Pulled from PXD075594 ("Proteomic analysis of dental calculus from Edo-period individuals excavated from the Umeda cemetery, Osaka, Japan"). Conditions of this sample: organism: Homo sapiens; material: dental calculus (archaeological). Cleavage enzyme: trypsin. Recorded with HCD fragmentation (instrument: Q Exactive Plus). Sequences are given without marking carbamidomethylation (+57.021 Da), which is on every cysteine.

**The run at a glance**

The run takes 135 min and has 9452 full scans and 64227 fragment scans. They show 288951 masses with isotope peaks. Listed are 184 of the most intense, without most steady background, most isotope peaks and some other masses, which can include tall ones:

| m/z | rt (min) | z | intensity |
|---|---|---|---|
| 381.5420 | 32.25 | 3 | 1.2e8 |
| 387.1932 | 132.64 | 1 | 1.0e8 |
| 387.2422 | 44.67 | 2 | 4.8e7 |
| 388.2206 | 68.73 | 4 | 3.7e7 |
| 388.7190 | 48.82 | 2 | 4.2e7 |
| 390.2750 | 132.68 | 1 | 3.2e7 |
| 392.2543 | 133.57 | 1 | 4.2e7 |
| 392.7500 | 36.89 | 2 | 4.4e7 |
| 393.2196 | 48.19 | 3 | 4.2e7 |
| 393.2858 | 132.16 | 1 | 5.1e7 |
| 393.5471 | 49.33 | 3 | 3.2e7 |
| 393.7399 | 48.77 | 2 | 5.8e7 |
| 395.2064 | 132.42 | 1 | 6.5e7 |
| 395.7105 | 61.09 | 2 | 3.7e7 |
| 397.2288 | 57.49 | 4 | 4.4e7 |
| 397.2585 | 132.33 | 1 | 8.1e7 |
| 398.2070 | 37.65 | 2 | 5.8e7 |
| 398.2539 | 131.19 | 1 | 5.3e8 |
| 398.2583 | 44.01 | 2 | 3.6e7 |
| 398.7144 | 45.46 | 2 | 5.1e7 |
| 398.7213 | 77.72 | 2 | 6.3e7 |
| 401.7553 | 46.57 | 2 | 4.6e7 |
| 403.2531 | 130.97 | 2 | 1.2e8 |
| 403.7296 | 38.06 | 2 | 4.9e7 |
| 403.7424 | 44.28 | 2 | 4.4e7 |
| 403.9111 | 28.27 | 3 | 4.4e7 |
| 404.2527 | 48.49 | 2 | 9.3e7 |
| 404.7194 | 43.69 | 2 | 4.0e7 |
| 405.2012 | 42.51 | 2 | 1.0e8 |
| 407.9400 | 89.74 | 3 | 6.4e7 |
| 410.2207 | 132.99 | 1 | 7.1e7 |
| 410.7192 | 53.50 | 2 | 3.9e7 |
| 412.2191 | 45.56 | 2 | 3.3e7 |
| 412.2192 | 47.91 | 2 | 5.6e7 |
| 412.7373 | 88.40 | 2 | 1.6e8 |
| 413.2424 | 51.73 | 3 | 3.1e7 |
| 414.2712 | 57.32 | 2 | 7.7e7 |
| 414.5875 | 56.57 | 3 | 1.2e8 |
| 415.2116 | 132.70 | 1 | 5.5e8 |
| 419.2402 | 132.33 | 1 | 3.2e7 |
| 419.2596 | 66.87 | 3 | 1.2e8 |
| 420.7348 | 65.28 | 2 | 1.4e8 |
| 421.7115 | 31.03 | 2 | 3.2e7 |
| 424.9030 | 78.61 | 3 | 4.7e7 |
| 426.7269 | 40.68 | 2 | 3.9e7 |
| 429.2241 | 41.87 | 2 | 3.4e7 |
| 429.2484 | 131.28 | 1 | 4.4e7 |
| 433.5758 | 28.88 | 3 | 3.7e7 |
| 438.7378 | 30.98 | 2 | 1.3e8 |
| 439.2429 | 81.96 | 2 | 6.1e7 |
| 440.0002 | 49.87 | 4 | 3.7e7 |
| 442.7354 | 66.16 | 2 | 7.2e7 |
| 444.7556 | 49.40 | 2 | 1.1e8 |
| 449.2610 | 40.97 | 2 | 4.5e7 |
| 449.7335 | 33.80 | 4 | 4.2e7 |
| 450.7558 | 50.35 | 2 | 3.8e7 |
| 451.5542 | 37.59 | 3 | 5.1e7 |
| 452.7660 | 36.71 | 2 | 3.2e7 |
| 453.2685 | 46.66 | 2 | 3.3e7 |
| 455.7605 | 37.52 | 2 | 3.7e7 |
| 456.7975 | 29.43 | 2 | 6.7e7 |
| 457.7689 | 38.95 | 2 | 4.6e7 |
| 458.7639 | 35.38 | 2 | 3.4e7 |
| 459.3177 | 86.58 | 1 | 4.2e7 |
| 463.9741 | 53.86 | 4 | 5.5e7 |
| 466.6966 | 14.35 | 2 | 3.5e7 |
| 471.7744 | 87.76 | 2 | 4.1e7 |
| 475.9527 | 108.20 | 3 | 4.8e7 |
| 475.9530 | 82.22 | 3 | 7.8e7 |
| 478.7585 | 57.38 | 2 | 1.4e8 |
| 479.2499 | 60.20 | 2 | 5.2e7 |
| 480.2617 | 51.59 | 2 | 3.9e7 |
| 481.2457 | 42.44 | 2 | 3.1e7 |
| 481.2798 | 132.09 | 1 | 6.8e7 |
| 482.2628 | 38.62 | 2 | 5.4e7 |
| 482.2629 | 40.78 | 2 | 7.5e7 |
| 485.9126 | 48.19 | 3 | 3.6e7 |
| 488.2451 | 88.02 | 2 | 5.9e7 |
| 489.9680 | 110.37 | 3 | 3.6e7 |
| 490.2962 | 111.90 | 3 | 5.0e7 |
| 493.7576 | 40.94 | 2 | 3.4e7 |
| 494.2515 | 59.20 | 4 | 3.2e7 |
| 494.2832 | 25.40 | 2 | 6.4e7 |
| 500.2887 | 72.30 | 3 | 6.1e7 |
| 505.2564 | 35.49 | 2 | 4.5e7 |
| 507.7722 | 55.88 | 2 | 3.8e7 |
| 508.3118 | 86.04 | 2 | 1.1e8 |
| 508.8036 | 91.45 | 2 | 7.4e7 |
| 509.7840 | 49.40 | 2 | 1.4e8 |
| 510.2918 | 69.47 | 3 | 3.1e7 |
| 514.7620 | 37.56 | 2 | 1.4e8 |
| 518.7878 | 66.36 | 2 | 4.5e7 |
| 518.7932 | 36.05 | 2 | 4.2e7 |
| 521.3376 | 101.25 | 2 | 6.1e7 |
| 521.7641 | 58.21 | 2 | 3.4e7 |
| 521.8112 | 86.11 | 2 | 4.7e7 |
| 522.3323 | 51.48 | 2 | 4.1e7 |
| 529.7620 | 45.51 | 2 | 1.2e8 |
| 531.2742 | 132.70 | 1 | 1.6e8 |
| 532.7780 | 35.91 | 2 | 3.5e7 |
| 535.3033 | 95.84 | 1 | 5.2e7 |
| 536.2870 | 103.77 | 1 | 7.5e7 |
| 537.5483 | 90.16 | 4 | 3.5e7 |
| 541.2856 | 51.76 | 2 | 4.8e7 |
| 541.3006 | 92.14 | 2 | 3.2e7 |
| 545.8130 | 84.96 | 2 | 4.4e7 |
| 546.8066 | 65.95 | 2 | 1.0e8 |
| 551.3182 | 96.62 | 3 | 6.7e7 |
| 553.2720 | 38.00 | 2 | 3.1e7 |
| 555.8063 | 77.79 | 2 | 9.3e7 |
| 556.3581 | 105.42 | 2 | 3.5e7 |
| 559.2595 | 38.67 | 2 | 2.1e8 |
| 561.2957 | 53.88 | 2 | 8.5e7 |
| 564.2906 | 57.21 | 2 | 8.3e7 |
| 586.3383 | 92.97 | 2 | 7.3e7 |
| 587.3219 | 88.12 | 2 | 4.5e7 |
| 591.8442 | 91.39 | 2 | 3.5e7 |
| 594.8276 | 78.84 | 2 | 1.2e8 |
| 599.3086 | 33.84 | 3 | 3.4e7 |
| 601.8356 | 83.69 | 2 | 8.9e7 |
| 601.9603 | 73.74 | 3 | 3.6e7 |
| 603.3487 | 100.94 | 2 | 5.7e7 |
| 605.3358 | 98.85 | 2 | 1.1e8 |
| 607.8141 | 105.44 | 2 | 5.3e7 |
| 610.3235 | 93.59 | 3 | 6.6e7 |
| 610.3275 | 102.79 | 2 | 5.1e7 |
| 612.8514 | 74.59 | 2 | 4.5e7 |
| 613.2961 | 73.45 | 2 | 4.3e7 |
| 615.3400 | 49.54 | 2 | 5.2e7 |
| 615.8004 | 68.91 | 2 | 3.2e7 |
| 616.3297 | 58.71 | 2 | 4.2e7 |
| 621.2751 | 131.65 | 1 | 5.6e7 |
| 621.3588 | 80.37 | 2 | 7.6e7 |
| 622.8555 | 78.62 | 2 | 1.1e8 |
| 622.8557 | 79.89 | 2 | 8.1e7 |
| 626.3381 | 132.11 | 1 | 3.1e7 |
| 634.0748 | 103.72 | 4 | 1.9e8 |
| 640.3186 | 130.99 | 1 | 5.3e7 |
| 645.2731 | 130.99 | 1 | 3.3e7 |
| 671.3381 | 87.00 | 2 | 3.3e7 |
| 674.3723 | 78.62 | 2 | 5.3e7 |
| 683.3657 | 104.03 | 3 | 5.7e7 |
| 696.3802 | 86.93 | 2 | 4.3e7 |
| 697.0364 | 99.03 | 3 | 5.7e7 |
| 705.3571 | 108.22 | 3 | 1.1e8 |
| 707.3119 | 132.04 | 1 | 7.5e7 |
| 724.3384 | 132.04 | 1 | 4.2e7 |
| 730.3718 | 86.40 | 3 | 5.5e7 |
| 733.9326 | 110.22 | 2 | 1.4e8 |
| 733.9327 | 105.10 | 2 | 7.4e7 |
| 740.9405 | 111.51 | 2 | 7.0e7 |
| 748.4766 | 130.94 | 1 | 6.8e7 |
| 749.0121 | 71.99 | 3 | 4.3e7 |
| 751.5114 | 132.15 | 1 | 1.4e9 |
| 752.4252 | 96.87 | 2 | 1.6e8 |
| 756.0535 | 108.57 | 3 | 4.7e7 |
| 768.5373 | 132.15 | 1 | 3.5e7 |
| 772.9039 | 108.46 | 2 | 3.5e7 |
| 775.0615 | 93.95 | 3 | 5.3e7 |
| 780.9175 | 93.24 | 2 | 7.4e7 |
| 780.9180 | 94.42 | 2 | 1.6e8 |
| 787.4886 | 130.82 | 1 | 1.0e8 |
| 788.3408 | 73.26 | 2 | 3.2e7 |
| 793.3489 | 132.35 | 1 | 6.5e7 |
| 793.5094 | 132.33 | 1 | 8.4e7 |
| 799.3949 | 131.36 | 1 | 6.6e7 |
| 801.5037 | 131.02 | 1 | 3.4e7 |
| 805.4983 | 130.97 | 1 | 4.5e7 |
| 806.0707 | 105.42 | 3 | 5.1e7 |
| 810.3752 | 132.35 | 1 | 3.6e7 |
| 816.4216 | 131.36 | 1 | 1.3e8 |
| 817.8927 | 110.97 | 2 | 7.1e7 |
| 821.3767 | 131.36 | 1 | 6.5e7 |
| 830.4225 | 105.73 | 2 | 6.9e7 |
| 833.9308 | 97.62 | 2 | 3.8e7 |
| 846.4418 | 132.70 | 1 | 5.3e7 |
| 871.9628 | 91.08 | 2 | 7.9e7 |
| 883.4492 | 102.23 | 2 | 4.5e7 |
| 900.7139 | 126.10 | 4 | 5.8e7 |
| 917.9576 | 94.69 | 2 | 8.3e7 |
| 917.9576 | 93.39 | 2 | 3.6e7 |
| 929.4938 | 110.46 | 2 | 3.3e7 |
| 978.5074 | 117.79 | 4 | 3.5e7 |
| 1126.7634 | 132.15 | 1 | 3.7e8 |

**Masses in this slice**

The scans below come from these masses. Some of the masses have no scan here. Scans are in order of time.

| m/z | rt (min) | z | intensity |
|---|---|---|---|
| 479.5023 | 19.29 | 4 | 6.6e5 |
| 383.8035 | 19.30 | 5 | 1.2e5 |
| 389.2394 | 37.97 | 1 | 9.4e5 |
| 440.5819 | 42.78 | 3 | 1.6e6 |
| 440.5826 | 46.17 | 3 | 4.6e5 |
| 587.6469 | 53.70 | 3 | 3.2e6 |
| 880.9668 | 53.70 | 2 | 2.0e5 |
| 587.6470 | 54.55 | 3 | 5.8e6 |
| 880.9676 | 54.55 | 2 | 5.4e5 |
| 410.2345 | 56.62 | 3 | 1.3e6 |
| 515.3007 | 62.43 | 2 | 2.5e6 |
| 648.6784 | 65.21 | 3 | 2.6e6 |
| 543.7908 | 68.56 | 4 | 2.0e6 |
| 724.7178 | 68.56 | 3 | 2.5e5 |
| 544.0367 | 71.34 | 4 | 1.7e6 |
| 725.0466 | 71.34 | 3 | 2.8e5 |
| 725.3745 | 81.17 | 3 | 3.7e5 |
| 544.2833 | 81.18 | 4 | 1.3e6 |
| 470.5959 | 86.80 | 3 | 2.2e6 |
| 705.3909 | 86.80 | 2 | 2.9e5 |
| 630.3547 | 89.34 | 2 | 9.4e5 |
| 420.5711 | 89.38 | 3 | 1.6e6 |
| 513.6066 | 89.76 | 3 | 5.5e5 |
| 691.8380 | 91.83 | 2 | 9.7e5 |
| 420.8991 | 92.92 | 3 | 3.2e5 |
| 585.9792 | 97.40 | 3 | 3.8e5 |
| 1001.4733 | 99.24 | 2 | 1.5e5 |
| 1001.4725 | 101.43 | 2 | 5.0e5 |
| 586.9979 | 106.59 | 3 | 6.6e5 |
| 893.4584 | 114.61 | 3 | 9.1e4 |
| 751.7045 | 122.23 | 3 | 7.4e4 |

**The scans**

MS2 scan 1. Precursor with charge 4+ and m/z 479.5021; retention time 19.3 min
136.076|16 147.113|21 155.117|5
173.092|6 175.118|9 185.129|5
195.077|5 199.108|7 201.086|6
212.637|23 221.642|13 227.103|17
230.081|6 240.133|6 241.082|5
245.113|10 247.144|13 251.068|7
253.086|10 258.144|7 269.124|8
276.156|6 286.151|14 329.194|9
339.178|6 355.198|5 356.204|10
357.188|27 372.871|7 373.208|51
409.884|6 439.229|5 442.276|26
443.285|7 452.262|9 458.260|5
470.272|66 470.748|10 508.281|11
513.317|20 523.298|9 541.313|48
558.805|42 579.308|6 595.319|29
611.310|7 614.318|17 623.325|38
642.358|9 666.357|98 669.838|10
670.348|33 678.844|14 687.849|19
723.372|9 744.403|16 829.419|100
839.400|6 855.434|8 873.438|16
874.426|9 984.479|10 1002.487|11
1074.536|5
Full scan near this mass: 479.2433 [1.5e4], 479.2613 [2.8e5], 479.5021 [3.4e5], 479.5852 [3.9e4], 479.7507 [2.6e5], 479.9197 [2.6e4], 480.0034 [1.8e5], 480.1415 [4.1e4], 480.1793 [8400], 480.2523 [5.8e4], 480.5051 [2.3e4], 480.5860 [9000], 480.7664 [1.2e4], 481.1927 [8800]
Putative peptide: ERAIAEETTRAEGKPEK, 99%
Fragment matches:
  147.11 y1
  276.16 y2
  373.21 y3
  508.28 y9++
  558.81 y10++
  372.87 y10+++
  623.33 y11++
  687.85 y12++
  723.37 y13++
  286.15 b2
  357.19 b3
  470.27 b4
  541.31 b5
  670.35 b6
  258.14 y2-H2O
  355.20 y3-H2O
  614.32 y11-H2O++
  678.84 y12-H2O++
  269.12 b2-NH3
  339.18 b3-H2O
  452.26 b4-H2O
  523.30 b5-H2O
  329.19 a3
  442.28 a4
  513.32 a5
  642.36 a6
  173.09 internal-AE-CO
  185.13 internal-AI
  199.11 internal-PE-CO
  201.09 internal-AE
  227.10 internal-PE

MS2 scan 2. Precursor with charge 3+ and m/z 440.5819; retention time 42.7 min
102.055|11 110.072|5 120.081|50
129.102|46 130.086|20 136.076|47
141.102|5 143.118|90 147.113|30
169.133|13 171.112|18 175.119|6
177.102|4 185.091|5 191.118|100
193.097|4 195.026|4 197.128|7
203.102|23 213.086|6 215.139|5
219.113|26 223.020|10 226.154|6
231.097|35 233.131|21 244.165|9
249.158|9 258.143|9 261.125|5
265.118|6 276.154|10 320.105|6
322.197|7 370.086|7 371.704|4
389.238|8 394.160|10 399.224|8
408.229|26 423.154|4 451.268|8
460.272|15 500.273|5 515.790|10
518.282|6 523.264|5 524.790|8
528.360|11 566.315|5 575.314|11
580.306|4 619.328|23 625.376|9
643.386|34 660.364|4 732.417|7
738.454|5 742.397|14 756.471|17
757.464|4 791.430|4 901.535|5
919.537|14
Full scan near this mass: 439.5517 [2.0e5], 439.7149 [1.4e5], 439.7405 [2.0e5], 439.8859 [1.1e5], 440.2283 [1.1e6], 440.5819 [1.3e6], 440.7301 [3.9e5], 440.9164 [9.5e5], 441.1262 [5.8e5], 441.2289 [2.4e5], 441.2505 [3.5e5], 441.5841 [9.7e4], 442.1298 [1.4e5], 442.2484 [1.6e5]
Putative peptide: GLTEYLDRKPK, 99%
Fragment matches:
  147.11 y1
  244.17 y2
  528.36 y4
  643.39 y5
  322.20 y5++
  756.47 y6
  919.54 y7
  460.27 y7++
  524.79 y8++
  575.31 y9++
  171.11 b2
  129.10 y1-H2O
  130.09 y1-NH3
  226.15 y2-H2O
  625.38 y5-H2O
  738.45 y6-H2O
  451.27 y7-H2O++
  515.79 y8-H2O++
  566.32 y9-H2O++
  143.12 a2
  660.36 parent++
  394.16 internal-TEY
  102.06 imm. E
  136.08 imm. Y

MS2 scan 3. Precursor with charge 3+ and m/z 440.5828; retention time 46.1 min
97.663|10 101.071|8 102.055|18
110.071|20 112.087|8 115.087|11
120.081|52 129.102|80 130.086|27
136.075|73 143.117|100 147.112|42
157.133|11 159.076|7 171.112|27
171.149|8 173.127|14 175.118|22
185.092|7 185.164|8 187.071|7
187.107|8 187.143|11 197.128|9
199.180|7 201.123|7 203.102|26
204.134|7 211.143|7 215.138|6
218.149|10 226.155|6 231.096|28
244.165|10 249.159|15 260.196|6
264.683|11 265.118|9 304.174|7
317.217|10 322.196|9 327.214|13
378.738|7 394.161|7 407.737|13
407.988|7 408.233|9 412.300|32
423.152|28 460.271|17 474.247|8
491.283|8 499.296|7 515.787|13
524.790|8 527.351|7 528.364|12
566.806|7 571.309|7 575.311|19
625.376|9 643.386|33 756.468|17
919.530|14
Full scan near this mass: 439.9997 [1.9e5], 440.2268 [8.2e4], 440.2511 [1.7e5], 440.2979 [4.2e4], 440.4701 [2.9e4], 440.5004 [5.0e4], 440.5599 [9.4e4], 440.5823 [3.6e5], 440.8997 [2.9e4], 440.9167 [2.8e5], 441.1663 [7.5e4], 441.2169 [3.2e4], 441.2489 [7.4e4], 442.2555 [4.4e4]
The same precursor as scan 2, but 3 min later. Recurring here: that scan's y4, y5, y5++, y6, y7, y7++, y8++ and y9++.
Putative peptide: GLTEYLDRKPK, 99%
Fragment matches:
  147.11 y1
  244.17 y2
  528.36 y4
  264.68 y4++
  643.39 y5
  322.20 y5++
  756.47 y6
  378.74 y6++
  919.53 y7
  460.27 y7++
  524.79 y8++
  575.31 y9++
  171.11 b2
  129.10 y1-H2O
  130.09 y1-NH3
  226.16 y2-H2O
  625.38 y5-H2O
  515.79 y8-H2O++
  566.81 y9-NH3++
  143.12 a2
  187.14 internal-LT-CO
  197.13 internal-LT-H2O
  203.10 internal-TE-CO
  215.14 internal-LT
  231.10 internal-TE
  394.16 internal-TEY
  102.06 imm. E
  112.09 imm. R-NH3
  136.08 imm. Y

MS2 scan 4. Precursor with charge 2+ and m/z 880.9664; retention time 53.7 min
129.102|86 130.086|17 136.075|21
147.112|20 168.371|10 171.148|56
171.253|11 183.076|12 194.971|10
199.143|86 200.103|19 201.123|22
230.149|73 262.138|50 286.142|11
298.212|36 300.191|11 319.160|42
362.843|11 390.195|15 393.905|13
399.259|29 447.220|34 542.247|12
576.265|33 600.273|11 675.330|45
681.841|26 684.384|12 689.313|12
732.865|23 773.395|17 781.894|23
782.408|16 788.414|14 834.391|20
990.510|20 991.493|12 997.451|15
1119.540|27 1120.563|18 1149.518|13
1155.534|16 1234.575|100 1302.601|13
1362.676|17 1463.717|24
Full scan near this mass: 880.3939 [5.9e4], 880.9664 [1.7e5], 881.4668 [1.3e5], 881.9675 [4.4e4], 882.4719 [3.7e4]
Putative peptide: VVVTKDETTLVEGAGDK, 99%
Fragment matches:
  147.11 y1
  262.14 y2
  319.16 y3
  390.20 y4
  447.22 y5
  576.27 y6
  675.33 y7
  788.41 y8
  990.51 y10
  1119.54 y11
  1234.58 y12
  1362.68 y13
  681.84 y13++
  1463.72 y14
  781.89 y15++
  199.14 b2
  298.21 b3
  399.26 b4
  129.10 y1-H2O
  130.09 y1-NH3
  773.40 y15-NH3++
  171.15 a2
  201.12 internal-VT
  230.15 internal-TK
  300.19 internal-VVT

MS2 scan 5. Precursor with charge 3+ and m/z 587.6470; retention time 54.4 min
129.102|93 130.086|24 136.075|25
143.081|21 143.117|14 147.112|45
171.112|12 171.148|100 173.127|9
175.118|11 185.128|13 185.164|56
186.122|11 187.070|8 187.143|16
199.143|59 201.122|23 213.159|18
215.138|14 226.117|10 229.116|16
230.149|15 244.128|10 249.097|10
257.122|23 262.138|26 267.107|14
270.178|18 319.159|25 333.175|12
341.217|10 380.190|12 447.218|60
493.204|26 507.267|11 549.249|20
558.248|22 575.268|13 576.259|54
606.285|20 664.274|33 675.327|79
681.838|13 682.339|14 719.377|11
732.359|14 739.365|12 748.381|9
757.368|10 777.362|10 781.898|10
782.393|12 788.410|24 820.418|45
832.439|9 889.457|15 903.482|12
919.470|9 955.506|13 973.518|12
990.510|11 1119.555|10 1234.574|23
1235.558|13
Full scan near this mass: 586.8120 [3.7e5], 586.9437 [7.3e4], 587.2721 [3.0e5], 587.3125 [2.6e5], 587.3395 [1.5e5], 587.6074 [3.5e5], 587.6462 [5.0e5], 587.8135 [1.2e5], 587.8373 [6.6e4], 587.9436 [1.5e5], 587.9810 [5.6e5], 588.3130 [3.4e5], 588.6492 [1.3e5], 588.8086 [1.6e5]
Same neutral mass as scan 4, in a different charge state. Shared peaks include that scan's y6, y7, y8, y10, y11, y12, y13++ and y15++.
Putative peptide: VVVTKDETTLVEGAGDK, 99%
Fragment matches:
  147.11 y1
  262.14 y2
  319.16 y3
  447.22 y5
  576.26 y6
  675.33 y7
  788.41 y8
  889.46 y9
  990.51 y10
  1119.56 y11
  1234.57 y12
  681.84 y13++
  732.36 y14++
  781.90 y15++
  199.14 b2
  973.52 b9
  129.10 y1-H2O
  130.09 y1-NH3
  244.13 y2-H2O
  558.25 y6-H2O
  955.51 b9-H2O
  171.15 a2
  173.13 internal-VT-CO
  185.16 internal-LV-CO
  187.07 internal-EG
  187.14 internal-TL-CO
  201.12 internal-VT
  213.16 internal-LV
  215.14 internal-TL
  229.12 internal-VE
  230.15 internal-TK
  682.34 y13++ isotope
  782.39 y15++ isotope

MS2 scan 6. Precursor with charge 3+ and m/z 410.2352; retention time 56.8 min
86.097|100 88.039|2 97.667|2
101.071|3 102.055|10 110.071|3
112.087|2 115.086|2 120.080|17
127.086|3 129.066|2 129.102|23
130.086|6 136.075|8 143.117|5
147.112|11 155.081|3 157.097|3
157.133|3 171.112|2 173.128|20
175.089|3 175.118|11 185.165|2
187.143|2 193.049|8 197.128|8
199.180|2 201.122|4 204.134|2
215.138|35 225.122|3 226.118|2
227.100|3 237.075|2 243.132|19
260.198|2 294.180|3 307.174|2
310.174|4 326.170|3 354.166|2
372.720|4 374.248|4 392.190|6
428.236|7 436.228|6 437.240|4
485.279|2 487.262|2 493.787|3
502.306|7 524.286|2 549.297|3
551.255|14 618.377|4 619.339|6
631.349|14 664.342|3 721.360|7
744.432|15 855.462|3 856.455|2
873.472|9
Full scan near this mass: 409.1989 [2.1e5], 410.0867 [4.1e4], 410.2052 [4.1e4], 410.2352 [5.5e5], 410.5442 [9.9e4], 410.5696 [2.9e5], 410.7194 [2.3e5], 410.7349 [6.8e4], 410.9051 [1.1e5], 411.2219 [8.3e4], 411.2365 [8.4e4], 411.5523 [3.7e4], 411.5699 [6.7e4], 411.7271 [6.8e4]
Putative peptide: LEIEIEQAKR, 99%
Fragment matches:
  175.12 y1
  374.25 y3
  502.31 y4
  631.35 y5
  744.43 y6
  372.72 y6++
  873.47 y7
  437.24 y7++
  493.79 y8++
  243.13 b2
  485.28 y4-NH3
  307.17 y5-H2O++
  855.46 y7-H2O
  856.46 y7-NH3
  428.24 y7-H2O++
  549.30 y9-H2O++
  225.12 b2-H2O
  215.14 a2
  86.10 imm. L/I
  101.07 imm. Q
  102.06 imm. E
  112.09 imm. R-NH3

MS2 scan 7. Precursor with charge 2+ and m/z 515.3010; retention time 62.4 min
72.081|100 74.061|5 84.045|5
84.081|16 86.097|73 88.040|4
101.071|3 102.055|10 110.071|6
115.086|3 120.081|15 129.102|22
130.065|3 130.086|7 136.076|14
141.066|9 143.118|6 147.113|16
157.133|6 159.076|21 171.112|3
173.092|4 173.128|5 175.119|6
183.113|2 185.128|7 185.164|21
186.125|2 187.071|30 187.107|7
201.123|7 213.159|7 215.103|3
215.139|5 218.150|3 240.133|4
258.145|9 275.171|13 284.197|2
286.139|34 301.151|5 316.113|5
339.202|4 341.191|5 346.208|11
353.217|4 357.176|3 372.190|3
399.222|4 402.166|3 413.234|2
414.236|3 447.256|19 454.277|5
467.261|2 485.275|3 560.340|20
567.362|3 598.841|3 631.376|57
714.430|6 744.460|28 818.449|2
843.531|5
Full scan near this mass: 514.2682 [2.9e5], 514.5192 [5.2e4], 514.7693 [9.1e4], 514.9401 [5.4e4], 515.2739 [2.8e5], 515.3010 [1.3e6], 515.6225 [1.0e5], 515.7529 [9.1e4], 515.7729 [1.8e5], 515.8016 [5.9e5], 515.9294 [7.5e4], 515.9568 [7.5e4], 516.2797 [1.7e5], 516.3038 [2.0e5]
Putative peptide: ADVIAITAGAK, 99%
Fragment matches:
  147.11 y1
  218.15 y2
  275.17 y3
  346.21 y4
  447.26 y5
  560.34 y6
  631.38 y7
  744.46 y8
  843.53 y9
  187.07 b2
  286.14 b3
  399.22 b4
  129.10 y1-H2O
  130.09 y1-NH3
  201.12 y2-NH3
  159.08 a2
  258.15 a3
  157.13 internal-IA-CO
  173.09 internal-TA
  185.13 internal-IA
  185.16 internal-VI-CO
  187.11 internal-DV-CO
  213.16 internal-VI
  215.10 internal-DV
  215.14 internal-IT
  284.20 internal-VIA
  301.15 internal-TAGA
  72.08 imm. V
  74.06 imm. T
  84.08 imm. K-NH3
  86.10 imm. L/I
  88.04 imm. D

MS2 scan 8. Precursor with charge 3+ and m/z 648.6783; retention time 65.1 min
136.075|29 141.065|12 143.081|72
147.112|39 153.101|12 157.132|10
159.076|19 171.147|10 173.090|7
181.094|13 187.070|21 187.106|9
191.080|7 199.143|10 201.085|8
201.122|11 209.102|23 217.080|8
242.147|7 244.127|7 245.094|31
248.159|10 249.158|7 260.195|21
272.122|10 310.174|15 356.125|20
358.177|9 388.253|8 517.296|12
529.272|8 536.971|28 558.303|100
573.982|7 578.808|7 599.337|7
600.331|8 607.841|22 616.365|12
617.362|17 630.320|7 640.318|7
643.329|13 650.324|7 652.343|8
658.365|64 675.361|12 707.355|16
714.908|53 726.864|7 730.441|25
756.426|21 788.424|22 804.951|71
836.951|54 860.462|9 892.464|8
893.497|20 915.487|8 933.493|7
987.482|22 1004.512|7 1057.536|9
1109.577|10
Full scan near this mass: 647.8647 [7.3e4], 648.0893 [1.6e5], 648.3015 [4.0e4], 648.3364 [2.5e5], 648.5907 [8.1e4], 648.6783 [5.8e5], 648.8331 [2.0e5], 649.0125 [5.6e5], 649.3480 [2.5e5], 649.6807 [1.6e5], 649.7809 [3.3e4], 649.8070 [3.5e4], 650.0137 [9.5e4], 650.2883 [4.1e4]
Putative peptide: AAEPM[Oxidation]ITSQRQVVEQLK, 99%
Fragment matches:
  147.11 y1
  260.20 y2
  388.25 y3
  517.30 y4
  616.37 y5
  607.84 y10++
  658.37 y11++
  714.91 y12++
  788.42 y13++
  836.95 y14++
  558.30 y14+++
  143.08 b2
  272.12 b3
  599.34 y5-NH3
  756.43 y13-CH4SO++
  804.95 y14-CH4SO++
  892.46 y15-H2O++
  244.13 a3
  358.18 internal-PM[Oxidation]I

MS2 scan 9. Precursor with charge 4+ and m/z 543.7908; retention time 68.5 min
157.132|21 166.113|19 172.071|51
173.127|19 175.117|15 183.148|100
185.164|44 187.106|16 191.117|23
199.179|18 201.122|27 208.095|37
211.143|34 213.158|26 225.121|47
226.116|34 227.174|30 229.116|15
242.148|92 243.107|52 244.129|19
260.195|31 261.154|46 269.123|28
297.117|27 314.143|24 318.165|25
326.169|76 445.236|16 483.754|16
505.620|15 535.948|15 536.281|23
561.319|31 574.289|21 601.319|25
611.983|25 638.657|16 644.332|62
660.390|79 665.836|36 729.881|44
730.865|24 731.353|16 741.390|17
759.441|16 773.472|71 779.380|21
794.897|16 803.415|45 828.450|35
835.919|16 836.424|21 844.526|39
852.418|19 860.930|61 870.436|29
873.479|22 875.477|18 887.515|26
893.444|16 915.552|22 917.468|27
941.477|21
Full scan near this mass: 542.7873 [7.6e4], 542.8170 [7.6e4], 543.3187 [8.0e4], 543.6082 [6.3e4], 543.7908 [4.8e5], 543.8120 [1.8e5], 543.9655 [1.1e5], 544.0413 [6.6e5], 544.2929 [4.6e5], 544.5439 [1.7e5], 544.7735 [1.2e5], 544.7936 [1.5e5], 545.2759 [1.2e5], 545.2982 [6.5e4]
Putative peptide: LQPLDFKENAEQSRAAINK, 99%
Fragment matches:
  261.15 y2
  759.44 y7
  601.32 y11++
  665.84 y12++
  729.88 y13++
  803.42 y14++
  535.95 y14+++
  860.93 y15++
  574.29 y15+++
  917.47 y16++
  611.98 y16+++
  644.33 y17+++
  242.15 b2
  244.13 y2-NH3
  794.90 y14-NH3++
  852.42 y15-NH3++
  225.12 b2-NH3
  326.17 internal-PLD
  536.28 y14+++ isotope

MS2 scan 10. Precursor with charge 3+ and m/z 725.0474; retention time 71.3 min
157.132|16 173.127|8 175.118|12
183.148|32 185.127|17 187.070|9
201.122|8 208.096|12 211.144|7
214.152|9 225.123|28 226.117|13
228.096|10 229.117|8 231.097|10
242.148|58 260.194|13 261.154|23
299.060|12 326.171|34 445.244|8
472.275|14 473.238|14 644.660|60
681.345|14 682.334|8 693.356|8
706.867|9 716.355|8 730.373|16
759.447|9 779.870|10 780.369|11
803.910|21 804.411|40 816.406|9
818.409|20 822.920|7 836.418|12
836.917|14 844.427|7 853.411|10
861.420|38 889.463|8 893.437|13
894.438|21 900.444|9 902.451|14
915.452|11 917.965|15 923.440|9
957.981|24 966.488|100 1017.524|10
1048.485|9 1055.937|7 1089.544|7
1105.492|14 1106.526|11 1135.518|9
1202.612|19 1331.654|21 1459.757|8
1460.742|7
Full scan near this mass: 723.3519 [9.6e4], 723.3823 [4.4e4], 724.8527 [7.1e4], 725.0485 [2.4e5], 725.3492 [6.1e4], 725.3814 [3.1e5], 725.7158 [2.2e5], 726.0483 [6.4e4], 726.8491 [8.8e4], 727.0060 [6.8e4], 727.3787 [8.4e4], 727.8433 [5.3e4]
Relative to scan 9, the neutral mass is about 0.99 Da heavier. The peaks in common include that scan's b2, y2 and y7. Moved by the same mass, divided by the ion's charge: that scan's y13++ to 730.37, y14++ to 803.91, y15++ to 861.42, y16++ to 917.97, y17+++ to 644.66.
Putative peptide: LQPLDFKENAEQ[Deamidated]SRAAINK, 90%
Fragment matches:
  261.15 y2
  759.45 y7
  1017.52 y9
  1202.61 y11
  1331.65 y12
  1459.76 y13
  730.37 y13++
  803.91 y14++
  861.42 y15++
  917.97 y16++
  966.49 y17++
  644.66 y17+++
  242.15 b2
  900.44 b16++
  957.98 y17-NH3++
  225.12 b2-NH3
  214.15 a2
  326.17 internal-PLD
  473.24 internal-PLDF
  804.41 y14++ isotope

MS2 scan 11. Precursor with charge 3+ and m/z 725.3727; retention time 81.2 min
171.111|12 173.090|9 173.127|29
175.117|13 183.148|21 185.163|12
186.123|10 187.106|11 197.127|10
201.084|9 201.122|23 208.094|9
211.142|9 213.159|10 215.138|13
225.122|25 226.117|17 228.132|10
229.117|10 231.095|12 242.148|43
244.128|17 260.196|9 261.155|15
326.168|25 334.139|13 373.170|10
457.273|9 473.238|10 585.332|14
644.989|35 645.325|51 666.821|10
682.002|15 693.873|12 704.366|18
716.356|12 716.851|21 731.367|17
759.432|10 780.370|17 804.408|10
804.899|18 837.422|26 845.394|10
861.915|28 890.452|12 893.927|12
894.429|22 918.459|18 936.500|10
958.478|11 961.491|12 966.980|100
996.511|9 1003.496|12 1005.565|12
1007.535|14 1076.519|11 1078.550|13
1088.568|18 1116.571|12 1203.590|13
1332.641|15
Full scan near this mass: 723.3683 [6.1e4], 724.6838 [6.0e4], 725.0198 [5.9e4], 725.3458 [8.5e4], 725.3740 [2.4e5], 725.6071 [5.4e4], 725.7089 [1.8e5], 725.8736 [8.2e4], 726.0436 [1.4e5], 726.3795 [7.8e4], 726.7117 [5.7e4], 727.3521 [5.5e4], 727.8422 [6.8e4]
Compared with scan 10, the neutral mass is about 0.98 Da heavier. Shared peaks include that scan's b2, y2 and y7. Shifted by that mass, divided by the ion's charge: that scan's y11 to 1203.59, y12 to 1332.64, y14++ to 804.41, y15++ to 861.92, y16++ to 918.46.
Putative peptide: LQPLDFKEN[Deamidated]AEQ[Deamidated]SRAAINK, 98%
Fragment matches:
  261.16 y2
  759.43 y7
  1088.57 y10
  1203.59 y11
  1332.64 y12
  666.82 y12++
  804.41 y14++
  861.92 y15++
  918.46 y16++
  966.98 y17++
  644.99 y17+++
  242.15 b2
  244.13 y2-NH3
  958.48 y17-NH3++
  225.12 b2-NH3
  326.17 internal-PLD
  373.17 internal-KEN[Deamidated]
  473.24 internal-PLDF
  645.33 y17+++ isotope

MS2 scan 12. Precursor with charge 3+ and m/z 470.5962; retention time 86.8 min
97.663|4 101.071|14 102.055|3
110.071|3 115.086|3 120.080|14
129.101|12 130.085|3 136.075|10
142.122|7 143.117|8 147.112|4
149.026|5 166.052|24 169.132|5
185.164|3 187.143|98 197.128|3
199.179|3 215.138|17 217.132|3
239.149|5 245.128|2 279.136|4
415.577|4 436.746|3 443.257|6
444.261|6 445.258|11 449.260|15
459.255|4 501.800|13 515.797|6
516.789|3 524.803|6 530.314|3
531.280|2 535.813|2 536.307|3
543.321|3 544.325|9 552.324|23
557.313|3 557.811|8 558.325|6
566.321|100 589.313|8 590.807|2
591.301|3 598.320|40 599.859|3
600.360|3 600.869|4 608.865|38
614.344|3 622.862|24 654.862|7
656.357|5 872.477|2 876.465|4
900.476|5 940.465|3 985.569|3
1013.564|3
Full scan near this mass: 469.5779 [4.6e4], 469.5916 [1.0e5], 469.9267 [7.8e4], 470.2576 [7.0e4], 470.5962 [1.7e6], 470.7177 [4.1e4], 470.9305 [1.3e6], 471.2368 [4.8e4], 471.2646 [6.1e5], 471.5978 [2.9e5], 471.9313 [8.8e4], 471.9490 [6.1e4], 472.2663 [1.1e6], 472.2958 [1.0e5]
Putative peptide: TIVRFNRPFLM[Oxidation], 99%
Fragment matches:
  166.05 y1
  279.14 y2
  940.47 y7
  598.32 y9++
  654.86 y10++
  215.14 b2
  444.26 b7++
  566.32 b9++
  622.86 b10++
  102.06 y1-CH4SO
  459.26 y4-CH4SO
  876.47 y7-CH4SO
  197.13 b2-H2O
  557.31 b9-H2O++
  557.81 b9-NH3++
  614.34 b10-NH3++
  187.14 a2
  449.26 parent-CH4SO+++
  217.13 internal-PF-CO
  245.13 internal-PF
  120.08 imm. F

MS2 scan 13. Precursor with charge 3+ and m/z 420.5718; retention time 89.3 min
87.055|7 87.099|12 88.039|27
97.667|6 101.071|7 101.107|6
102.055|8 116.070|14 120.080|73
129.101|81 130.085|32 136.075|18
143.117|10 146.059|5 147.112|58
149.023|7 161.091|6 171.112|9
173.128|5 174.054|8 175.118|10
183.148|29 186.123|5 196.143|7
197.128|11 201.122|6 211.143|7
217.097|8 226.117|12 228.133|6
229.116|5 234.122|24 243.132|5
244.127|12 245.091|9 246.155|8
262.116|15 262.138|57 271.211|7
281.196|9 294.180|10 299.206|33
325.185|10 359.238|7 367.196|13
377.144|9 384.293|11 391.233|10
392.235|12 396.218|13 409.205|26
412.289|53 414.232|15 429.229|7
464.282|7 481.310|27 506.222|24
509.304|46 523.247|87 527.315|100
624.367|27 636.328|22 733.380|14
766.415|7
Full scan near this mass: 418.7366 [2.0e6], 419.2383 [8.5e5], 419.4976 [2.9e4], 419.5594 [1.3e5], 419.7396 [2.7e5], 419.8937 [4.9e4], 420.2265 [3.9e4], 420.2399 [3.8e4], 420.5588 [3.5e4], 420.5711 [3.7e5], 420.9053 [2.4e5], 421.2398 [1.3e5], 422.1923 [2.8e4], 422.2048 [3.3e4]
Putative peptide: KGILDPINFDK, 99%
Fragment matches:
  147.11 y1
  262.14 y2
  409.21 y3
  523.25 y4
  636.33 y5
  733.38 y6
  367.20 y6++
  186.12 b2
  299.21 b3
  412.29 b4
  527.32 b5
  624.37 b6
  129.10 y1-H2O
  130.09 y1-NH3
  244.13 y2-H2O
  506.22 y4-NH3
  281.20 b3-H2O
  509.30 b5-H2O
  101.11 a1
  271.21 a3
  384.29 a4
  143.12 internal-GI-CO
  171.11 internal-GI
  183.15 internal-PI-CO
  201.12 internal-LD-CO
  211.14 internal-PI
  228.13 internal-IN
  229.12 internal-LD
  234.12 internal-NF-CO
  262.12 internal-NF
  325.19 internal-PIN
  377.14 internal-NFD
  87.06 imm. N
  88.04 imm. D
  120.08 imm. F

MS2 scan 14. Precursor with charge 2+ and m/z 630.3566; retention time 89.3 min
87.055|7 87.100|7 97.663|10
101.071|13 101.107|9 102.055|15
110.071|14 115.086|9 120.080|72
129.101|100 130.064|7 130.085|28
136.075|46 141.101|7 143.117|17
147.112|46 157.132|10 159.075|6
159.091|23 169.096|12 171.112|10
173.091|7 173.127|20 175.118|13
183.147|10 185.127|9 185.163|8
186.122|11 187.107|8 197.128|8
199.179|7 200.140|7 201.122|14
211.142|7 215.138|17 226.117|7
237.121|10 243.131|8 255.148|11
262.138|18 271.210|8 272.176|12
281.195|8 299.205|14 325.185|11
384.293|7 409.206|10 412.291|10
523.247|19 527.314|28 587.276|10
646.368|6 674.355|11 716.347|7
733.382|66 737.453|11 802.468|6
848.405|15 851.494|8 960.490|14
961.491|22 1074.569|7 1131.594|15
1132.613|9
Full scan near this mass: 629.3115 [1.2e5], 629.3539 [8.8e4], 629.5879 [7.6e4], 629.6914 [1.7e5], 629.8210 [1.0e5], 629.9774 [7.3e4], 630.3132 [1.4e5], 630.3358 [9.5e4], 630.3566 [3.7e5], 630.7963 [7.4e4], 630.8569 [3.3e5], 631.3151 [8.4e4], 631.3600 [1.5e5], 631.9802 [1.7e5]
Same neutral mass as scan 13, at another charge and at about the same time. The peaks in common include that scan's b3, b4, b5, y1, y2, y3, y4 and y6.
Putative peptide: KGILDPINFDK, 90%
Fragment matches:
  147.11 y1
  262.14 y2
  409.21 y3
  523.25 y4
  733.38 y6
  848.41 y7
  961.49 y8
  1074.57 y9
  1131.59 y10
  186.12 b2
  299.21 b3
  412.29 b4
  527.31 b5
  737.45 b7
  851.49 b8
  129.10 y1-H2O
  130.09 y1-NH3
  169.10 b2-NH3
  281.20 b3-H2O
  101.11 a1
  271.21 a3
  384.29 a4
  143.12 internal-GI-CO
  171.11 internal-GI
  183.15 internal-PI-CO
  211.14 internal-PI
  325.19 internal-PIN
  587.28 internal-PINFD
  87.06 imm. N
  120.08 imm. F

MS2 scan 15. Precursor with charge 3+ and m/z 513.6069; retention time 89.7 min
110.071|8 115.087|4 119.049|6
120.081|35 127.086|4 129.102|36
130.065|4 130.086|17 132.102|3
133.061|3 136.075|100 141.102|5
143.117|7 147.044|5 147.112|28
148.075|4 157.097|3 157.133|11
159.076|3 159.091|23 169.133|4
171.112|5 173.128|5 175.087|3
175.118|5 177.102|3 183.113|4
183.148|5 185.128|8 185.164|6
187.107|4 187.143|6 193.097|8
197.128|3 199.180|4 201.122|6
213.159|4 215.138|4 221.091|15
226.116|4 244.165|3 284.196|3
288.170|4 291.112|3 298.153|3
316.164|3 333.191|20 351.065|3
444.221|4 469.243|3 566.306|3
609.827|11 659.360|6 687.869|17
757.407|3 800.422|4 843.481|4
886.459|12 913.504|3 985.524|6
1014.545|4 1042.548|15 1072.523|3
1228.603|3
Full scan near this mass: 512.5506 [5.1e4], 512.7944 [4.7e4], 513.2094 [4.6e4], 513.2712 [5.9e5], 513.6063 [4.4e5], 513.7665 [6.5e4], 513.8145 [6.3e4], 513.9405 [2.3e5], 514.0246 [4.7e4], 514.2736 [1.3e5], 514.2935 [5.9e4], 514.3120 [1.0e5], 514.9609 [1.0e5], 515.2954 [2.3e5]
Putative peptide: YGVSADRITIEWK with an M+1 precursor, 99%
Fragment matches:
  147.11 y1
  333.19 y2
  566.31 y9++
  609.83 y10++
  659.36 y11++
  687.87 y12++
  221.09 b2
  129.10 y1-H2O
  130.09 y1-NH3
  316.16 y2-NH3
  444.22 y3-H2O
  193.10 a2
  157.10 internal-GV
  159.08 internal-SA
  187.11 internal-VS
  187.14 internal-IT-CO
  197.13 internal-IT-H2O
  215.14 internal-IT
  136.08 imm. Y
  159.09 imm. W

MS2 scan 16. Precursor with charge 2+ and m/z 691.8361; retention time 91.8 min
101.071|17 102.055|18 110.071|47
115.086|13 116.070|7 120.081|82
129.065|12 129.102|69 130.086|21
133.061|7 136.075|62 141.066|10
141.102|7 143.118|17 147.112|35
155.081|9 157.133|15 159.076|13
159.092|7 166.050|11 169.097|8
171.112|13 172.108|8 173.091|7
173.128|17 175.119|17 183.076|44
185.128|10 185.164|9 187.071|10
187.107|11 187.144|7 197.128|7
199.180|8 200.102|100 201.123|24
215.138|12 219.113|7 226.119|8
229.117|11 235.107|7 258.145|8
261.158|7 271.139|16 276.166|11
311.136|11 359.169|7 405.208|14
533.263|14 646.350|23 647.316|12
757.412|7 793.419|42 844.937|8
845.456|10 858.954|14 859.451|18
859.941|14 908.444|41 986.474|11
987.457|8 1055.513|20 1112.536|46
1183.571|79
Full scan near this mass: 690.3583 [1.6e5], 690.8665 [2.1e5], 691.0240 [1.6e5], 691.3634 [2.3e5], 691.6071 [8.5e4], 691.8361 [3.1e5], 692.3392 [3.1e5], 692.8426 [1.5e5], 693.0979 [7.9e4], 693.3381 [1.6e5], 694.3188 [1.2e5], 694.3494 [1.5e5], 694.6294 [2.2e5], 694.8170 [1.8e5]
Putative peptide: AQAGFDFLQERT, 99%
Fragment matches:
  276.17 y2
  405.21 y3
  533.26 y4
  646.35 y5
  793.42 y6
  908.44 y7
  1055.51 y8
  1112.54 y9
  1183.57 y10
  200.10 b2
  271.14 b3
  102.06 y1-H2O
  647.32 y11-H2O++
  183.08 b2-NH3
  311.14 b4-NH3
  172.11 a2
  129.07 internal-AG
  261.16 internal-FL
  101.07 imm. Q
  120.08 imm. F

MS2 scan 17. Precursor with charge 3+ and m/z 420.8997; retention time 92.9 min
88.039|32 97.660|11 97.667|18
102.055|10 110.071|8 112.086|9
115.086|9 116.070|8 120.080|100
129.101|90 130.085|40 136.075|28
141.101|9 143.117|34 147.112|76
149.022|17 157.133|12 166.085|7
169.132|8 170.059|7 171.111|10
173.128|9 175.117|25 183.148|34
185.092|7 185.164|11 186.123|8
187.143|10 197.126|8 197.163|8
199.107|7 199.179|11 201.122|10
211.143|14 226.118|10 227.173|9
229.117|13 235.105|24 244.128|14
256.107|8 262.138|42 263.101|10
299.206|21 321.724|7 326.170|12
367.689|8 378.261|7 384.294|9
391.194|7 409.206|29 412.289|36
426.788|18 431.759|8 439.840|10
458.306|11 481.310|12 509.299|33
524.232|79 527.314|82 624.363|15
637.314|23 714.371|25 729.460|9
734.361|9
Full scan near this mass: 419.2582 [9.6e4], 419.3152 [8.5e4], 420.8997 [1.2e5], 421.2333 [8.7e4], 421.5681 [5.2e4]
Against scan 14, the neutral mass is about 0.98 Da heavier. Shared peaks include scan 14's b2, b3, b4, b5, y1, y2 and y3. Shifted by that mass: that scan's y4 to 524.23, y6 to 734.36.
Putative peptide: KGILDPIN[Deamidated]FDK, 99%
Fragment matches:
  147.11 y1
  262.14 y2
  409.21 y3
  524.23 y4
  637.31 y5
  734.36 y6
  367.69 y6++
  186.12 b2
  299.21 b3
  412.29 b4
  527.31 b5
  624.36 b6
  129.10 y1-H2O
  130.09 y1-NH3
  244.13 y2-H2O
  391.19 y3-H2O
  141.10 b3-H2O++
  509.30 b5-H2O
  384.29 a4
  143.12 internal-GI-CO
  171.11 internal-GI
  183.15 internal-PI-CO
  199.18 internal-IL-CO
  201.12 internal-LD-CO
  211.14 internal-PI
  227.17 internal-IL
  229.12 internal-LD
  235.11 internal-N[Deamidated]F-CO
  263.10 internal-N[Deamidated]F
  326.17 internal-LDP
  88.04 imm. D
  120.08 imm. F

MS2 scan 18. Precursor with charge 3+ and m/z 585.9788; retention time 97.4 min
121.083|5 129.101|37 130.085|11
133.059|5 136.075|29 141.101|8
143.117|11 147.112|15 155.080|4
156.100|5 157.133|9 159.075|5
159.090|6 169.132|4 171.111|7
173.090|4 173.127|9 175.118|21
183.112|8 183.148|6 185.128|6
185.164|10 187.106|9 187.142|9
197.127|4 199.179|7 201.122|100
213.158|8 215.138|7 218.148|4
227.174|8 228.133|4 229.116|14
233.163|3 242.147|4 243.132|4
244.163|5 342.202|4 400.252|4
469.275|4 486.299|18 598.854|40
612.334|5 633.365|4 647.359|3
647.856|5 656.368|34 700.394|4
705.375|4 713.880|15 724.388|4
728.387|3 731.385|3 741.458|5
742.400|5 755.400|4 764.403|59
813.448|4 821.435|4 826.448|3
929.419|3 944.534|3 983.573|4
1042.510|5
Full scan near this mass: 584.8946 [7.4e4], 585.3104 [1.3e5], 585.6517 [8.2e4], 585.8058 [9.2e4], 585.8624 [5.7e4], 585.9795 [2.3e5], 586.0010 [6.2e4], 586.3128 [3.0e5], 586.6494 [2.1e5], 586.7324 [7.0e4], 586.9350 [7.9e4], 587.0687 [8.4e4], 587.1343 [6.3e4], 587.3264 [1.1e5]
Putative peptide: N[Deamidated]ITDDGRIQ[Deamidated]AALPTLR, 90%
Fragment matches:
  175.12 y1
  486.30 y4
  741.46 y7
  983.57 y9
  598.85 y11++
  656.37 y12++
  713.88 y13++
  764.40 y14++
  229.12 b2
  469.28 y4-NH3
  647.36 y12-H2O++
  647.86 y12-NH3++
  755.40 y14-H2O++
  201.12 a2
  157.13 internal-AL-CO
  185.13 internal-AL
  187.14 internal-IT-CO
  197.13 internal-IT-H2O
  215.14 internal-IT
  243.13 internal-IQ[Deamidated]

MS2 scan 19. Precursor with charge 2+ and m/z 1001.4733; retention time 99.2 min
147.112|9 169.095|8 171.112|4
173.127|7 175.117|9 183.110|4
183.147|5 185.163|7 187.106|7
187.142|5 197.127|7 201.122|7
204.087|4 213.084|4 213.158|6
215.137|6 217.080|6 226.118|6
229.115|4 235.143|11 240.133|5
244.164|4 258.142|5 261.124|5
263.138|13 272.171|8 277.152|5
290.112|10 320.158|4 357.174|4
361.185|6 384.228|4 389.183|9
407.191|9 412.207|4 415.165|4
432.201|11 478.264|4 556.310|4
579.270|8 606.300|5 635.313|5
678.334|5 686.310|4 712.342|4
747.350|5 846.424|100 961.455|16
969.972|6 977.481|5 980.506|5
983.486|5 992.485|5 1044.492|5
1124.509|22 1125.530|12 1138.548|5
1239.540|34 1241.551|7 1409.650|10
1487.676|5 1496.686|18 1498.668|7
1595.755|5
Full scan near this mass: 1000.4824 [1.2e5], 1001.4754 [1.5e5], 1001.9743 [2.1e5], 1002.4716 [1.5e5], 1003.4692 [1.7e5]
Putative peptide: VYGSVSGIDYDPAVFCPR, 99%
Fragment matches:
  175.12 y1
  272.17 y2
  432.20 y3
  579.27 y4
  678.33 y5
  846.42 y7
  961.46 y8
  1124.51 y9
  1239.54 y10
  1409.65 y12
  1496.69 y13
  1595.76 y14
  263.14 b2
  320.16 b3
  407.19 b4
  389.18 b4-H2O
  235.14 a2
  169.10 internal-PA
  171.11 internal-GI
  187.11 internal-SV
  201.12 internal-ID-CO
  213.08 internal-DP
  229.12 internal-ID
  240.13 internal-SGI-H2O
  258.14 internal-SGI

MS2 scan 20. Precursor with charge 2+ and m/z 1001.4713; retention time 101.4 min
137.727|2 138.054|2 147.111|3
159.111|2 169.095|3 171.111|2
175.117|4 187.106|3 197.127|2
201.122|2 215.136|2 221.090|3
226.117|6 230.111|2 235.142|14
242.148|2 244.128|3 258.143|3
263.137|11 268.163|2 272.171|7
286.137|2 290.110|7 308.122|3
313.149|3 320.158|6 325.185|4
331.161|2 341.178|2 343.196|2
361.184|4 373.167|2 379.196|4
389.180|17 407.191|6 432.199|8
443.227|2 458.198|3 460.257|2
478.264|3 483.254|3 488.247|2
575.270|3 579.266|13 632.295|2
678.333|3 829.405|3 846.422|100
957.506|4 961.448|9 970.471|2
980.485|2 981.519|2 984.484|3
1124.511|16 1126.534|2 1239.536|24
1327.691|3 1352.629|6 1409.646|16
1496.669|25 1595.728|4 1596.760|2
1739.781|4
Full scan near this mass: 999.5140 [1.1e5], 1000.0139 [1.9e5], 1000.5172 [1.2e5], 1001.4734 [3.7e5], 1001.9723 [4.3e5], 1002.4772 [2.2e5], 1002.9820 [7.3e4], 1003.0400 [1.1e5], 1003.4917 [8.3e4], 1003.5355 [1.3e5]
The same precursor as scan 19, but 2 min later. Recurring here: that scan's y5, y7, y8, y9, y10, y12, y13 and y14.
Putative peptide: VYGSVSGIDYDPAVFCPR, 99%
Fragment matches:
  175.12 y1
  272.17 y2
  432.20 y3
  579.27 y4
  678.33 y5
  846.42 y7
  961.45 y8
  1124.51 y9
  1239.54 y10
  1352.63 y11
  1409.65 y12
  1496.67 y13
  1595.73 y14
  1739.78 y16
  263.14 b2
  320.16 b3
  407.19 b4
  389.18 b4-H2O
  488.25 b5-H2O
  632.30 b7-H2O
  235.14 a2
  379.20 a4
  159.11 internal-SV-CO
  169.10 internal-PA
  171.11 internal-GI
  187.11 internal-SV
  221.09 internal-YG
  226.12 internal-GSV-H2O
  244.13 internal-GSV
  258.14 internal-SGI
  268.16 internal-PAV
  286.14 internal-GID
  290.11 internal-YGS-H2O
  308.12 internal-YGS
  331.16 internal-GSVS
  373.17 internal-SGID

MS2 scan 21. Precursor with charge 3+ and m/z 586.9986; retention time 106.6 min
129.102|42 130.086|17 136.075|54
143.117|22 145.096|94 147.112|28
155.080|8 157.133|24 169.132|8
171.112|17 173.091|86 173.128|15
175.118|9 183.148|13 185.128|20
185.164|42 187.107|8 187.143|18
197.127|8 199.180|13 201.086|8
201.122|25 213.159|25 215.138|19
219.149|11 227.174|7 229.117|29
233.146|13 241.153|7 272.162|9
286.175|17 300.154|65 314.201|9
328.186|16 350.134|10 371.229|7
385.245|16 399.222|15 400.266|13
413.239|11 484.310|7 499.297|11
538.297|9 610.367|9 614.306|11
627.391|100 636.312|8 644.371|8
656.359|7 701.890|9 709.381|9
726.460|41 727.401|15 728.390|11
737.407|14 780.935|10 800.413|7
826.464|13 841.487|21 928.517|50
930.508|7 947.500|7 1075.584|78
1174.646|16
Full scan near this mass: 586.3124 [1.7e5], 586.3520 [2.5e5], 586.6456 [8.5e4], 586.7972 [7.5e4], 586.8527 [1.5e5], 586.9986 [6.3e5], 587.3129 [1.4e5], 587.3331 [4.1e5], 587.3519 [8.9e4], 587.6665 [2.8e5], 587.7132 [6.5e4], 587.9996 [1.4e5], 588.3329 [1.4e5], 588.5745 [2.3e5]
Putative peptide: TALADLVFSDVPGRVAK, 99%
Fragment matches:
  147.11 y1
  627.39 y6
  314.20 y6++
  726.46 y7
  841.49 y8
  928.52 y9
  1075.58 y10
  538.30 y10++
  1174.65 y11
  644.37 y12++
  701.89 y13++
  737.41 y14++
  173.09 b2
  286.18 b3
  129.10 y1-H2O
  130.09 y1-NH3
  201.12 y2-NH3
  610.37 y6-NH3
  155.08 b2-H2O
  145.10 a2
  143.12 internal-VA-CO
  157.13 internal-AL-CO
  169.13 internal-VP-CO
  171.11 internal-VA
  185.13 internal-AL
  185.16 internal-LV-CO
  197.13 internal-VP
  213.16 internal-LV
  229.12 internal-DL
  300.15 internal-LAD
  328.19 internal-DLV
  350.13 internal-FSD
  399.22 internal-ADLV
  413.24 internal-LADL

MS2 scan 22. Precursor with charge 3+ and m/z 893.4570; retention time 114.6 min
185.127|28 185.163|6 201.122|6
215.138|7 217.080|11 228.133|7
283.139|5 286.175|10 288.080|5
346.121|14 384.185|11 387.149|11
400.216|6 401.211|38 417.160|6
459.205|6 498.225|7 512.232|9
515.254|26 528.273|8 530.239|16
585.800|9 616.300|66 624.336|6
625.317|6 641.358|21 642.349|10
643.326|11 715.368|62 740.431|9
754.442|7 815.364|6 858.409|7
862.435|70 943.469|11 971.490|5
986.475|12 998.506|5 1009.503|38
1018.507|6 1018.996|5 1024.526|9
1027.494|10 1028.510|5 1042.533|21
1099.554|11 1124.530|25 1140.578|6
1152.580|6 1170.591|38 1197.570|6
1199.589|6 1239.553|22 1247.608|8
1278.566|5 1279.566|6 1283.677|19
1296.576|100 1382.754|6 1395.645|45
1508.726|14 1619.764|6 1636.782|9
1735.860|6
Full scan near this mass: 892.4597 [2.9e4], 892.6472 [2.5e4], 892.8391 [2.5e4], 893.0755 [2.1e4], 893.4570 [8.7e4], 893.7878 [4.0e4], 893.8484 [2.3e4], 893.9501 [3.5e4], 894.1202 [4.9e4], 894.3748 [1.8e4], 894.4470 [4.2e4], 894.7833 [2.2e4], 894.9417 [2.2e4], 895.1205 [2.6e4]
Putative peptide: unassigned

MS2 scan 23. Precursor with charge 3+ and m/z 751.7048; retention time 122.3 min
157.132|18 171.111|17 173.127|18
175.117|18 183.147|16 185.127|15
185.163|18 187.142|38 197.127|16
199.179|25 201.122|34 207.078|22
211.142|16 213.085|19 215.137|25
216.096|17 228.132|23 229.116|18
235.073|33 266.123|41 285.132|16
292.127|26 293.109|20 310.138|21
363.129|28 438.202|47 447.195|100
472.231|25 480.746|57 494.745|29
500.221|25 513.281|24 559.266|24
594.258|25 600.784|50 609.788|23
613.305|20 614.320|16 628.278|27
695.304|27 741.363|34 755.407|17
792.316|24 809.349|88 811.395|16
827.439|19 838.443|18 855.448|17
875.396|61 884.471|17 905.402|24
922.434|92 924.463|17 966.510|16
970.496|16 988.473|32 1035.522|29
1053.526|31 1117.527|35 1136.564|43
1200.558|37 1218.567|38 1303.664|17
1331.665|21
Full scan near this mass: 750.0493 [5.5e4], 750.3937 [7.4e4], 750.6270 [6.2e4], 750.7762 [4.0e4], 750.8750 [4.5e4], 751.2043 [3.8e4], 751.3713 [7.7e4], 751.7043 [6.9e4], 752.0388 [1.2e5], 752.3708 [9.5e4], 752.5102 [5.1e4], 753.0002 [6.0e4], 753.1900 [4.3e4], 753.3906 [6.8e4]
Putative peptide: M[Oxidation]SQLERNIETIINTFHQY, 99%
Fragment matches:
  310.14 y2
  447.20 y3
  594.26 y4
  695.30 y5
  809.35 y6
  922.43 y7
  1035.52 y8
  1136.56 y9
  1053.53 y17++
  235.07 b2
  363.13 b3
  875.40 b7
  438.20 b7++
  988.47 b8
  494.75 b8++
  1117.53 b9
  559.27 b9++
  1218.57 b10
  609.79 b10++
  1331.67 b11
  292.13 y2-H2O
  293.11 y2-NH3
  792.32 y6-NH3
  905.40 y7-NH3
  811.40 b7-CH4SO
  1200.56 b10-H2O
  600.78 b10-H2O++
  207.08 a2
  1303.66 a11
  187.14 internal-TI-CO
  197.13 internal-TI-H2O
  215.14 internal-TI
  216.10 internal-SQ
  228.13 internal-NI
  266.12 internal-HQ
  285.13 internal-FH
  500.22 internal-NTFH

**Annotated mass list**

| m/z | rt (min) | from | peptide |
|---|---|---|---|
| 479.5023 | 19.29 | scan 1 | ERAIAEETTRAEGKPEK |
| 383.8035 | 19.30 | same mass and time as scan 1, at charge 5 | ERAIAEETTRAEGKPEK |
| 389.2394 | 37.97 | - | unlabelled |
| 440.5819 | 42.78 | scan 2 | GLTEYLDRKPK |
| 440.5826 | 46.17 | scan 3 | GLTEYLDRKPK |
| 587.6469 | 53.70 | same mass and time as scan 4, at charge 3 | VVVTKDETTLVEGAGDK |
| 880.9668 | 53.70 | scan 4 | VVVTKDETTLVEGAGDK |
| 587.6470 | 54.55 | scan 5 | VVVTKDETTLVEGAGDK |
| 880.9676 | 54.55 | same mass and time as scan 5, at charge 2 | VVVTKDETTLVEGAGDK |
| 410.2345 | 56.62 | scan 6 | LEIEIEQAKR |
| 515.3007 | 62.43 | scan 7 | ADVIAITAGAK |
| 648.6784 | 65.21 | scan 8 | AAEPM[Oxidation]ITSQRQVVEQLK |
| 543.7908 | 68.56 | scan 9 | LQPLDFKENAEQSRAAINK |
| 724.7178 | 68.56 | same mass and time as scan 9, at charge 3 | LQPLDFKENAEQSRAAINK |
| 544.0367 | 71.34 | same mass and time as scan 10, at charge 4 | LQPLDFKENAEQ[Deamidated]SRAAINK |
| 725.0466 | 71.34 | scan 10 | LQPLDFKENAEQ[Deamidated]SRAAINK |
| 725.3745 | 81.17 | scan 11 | LQPLDFKEN[Deamidated]AEQ[Deamidated]SRAAINK |
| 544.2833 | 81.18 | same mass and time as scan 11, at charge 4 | LQPLDFKEN[Deamidated]AEQ[Deamidated]SRAAINK |
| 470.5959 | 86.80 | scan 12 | TIVRFNRPFLM[Oxidation] |
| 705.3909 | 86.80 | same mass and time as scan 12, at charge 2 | TIVRFNRPFLM[Oxidation] |
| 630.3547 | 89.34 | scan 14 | KGILDPINFDK |
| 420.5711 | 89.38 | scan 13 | KGILDPINFDK |
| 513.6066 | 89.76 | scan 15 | YGVSADRITIEWK with an M+1 precursor |
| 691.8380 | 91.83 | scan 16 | AQAGFDFLQERT |
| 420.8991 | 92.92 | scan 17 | KGILDPIN[Deamidated]FDK |
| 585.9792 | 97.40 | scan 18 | N[Deamidated]ITDDGRIQ[Deamidated]AALPTLR |
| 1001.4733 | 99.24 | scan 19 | VYGSVSGIDYDPAVFCPR |
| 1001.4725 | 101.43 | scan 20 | VYGSVSGIDYDPAVFCPR |
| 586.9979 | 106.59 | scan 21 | TALADLVFSDVPGRVAK |
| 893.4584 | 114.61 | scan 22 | unlabelled |
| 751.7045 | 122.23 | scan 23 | M[Oxidation]SQLERNIETIINTFHQY |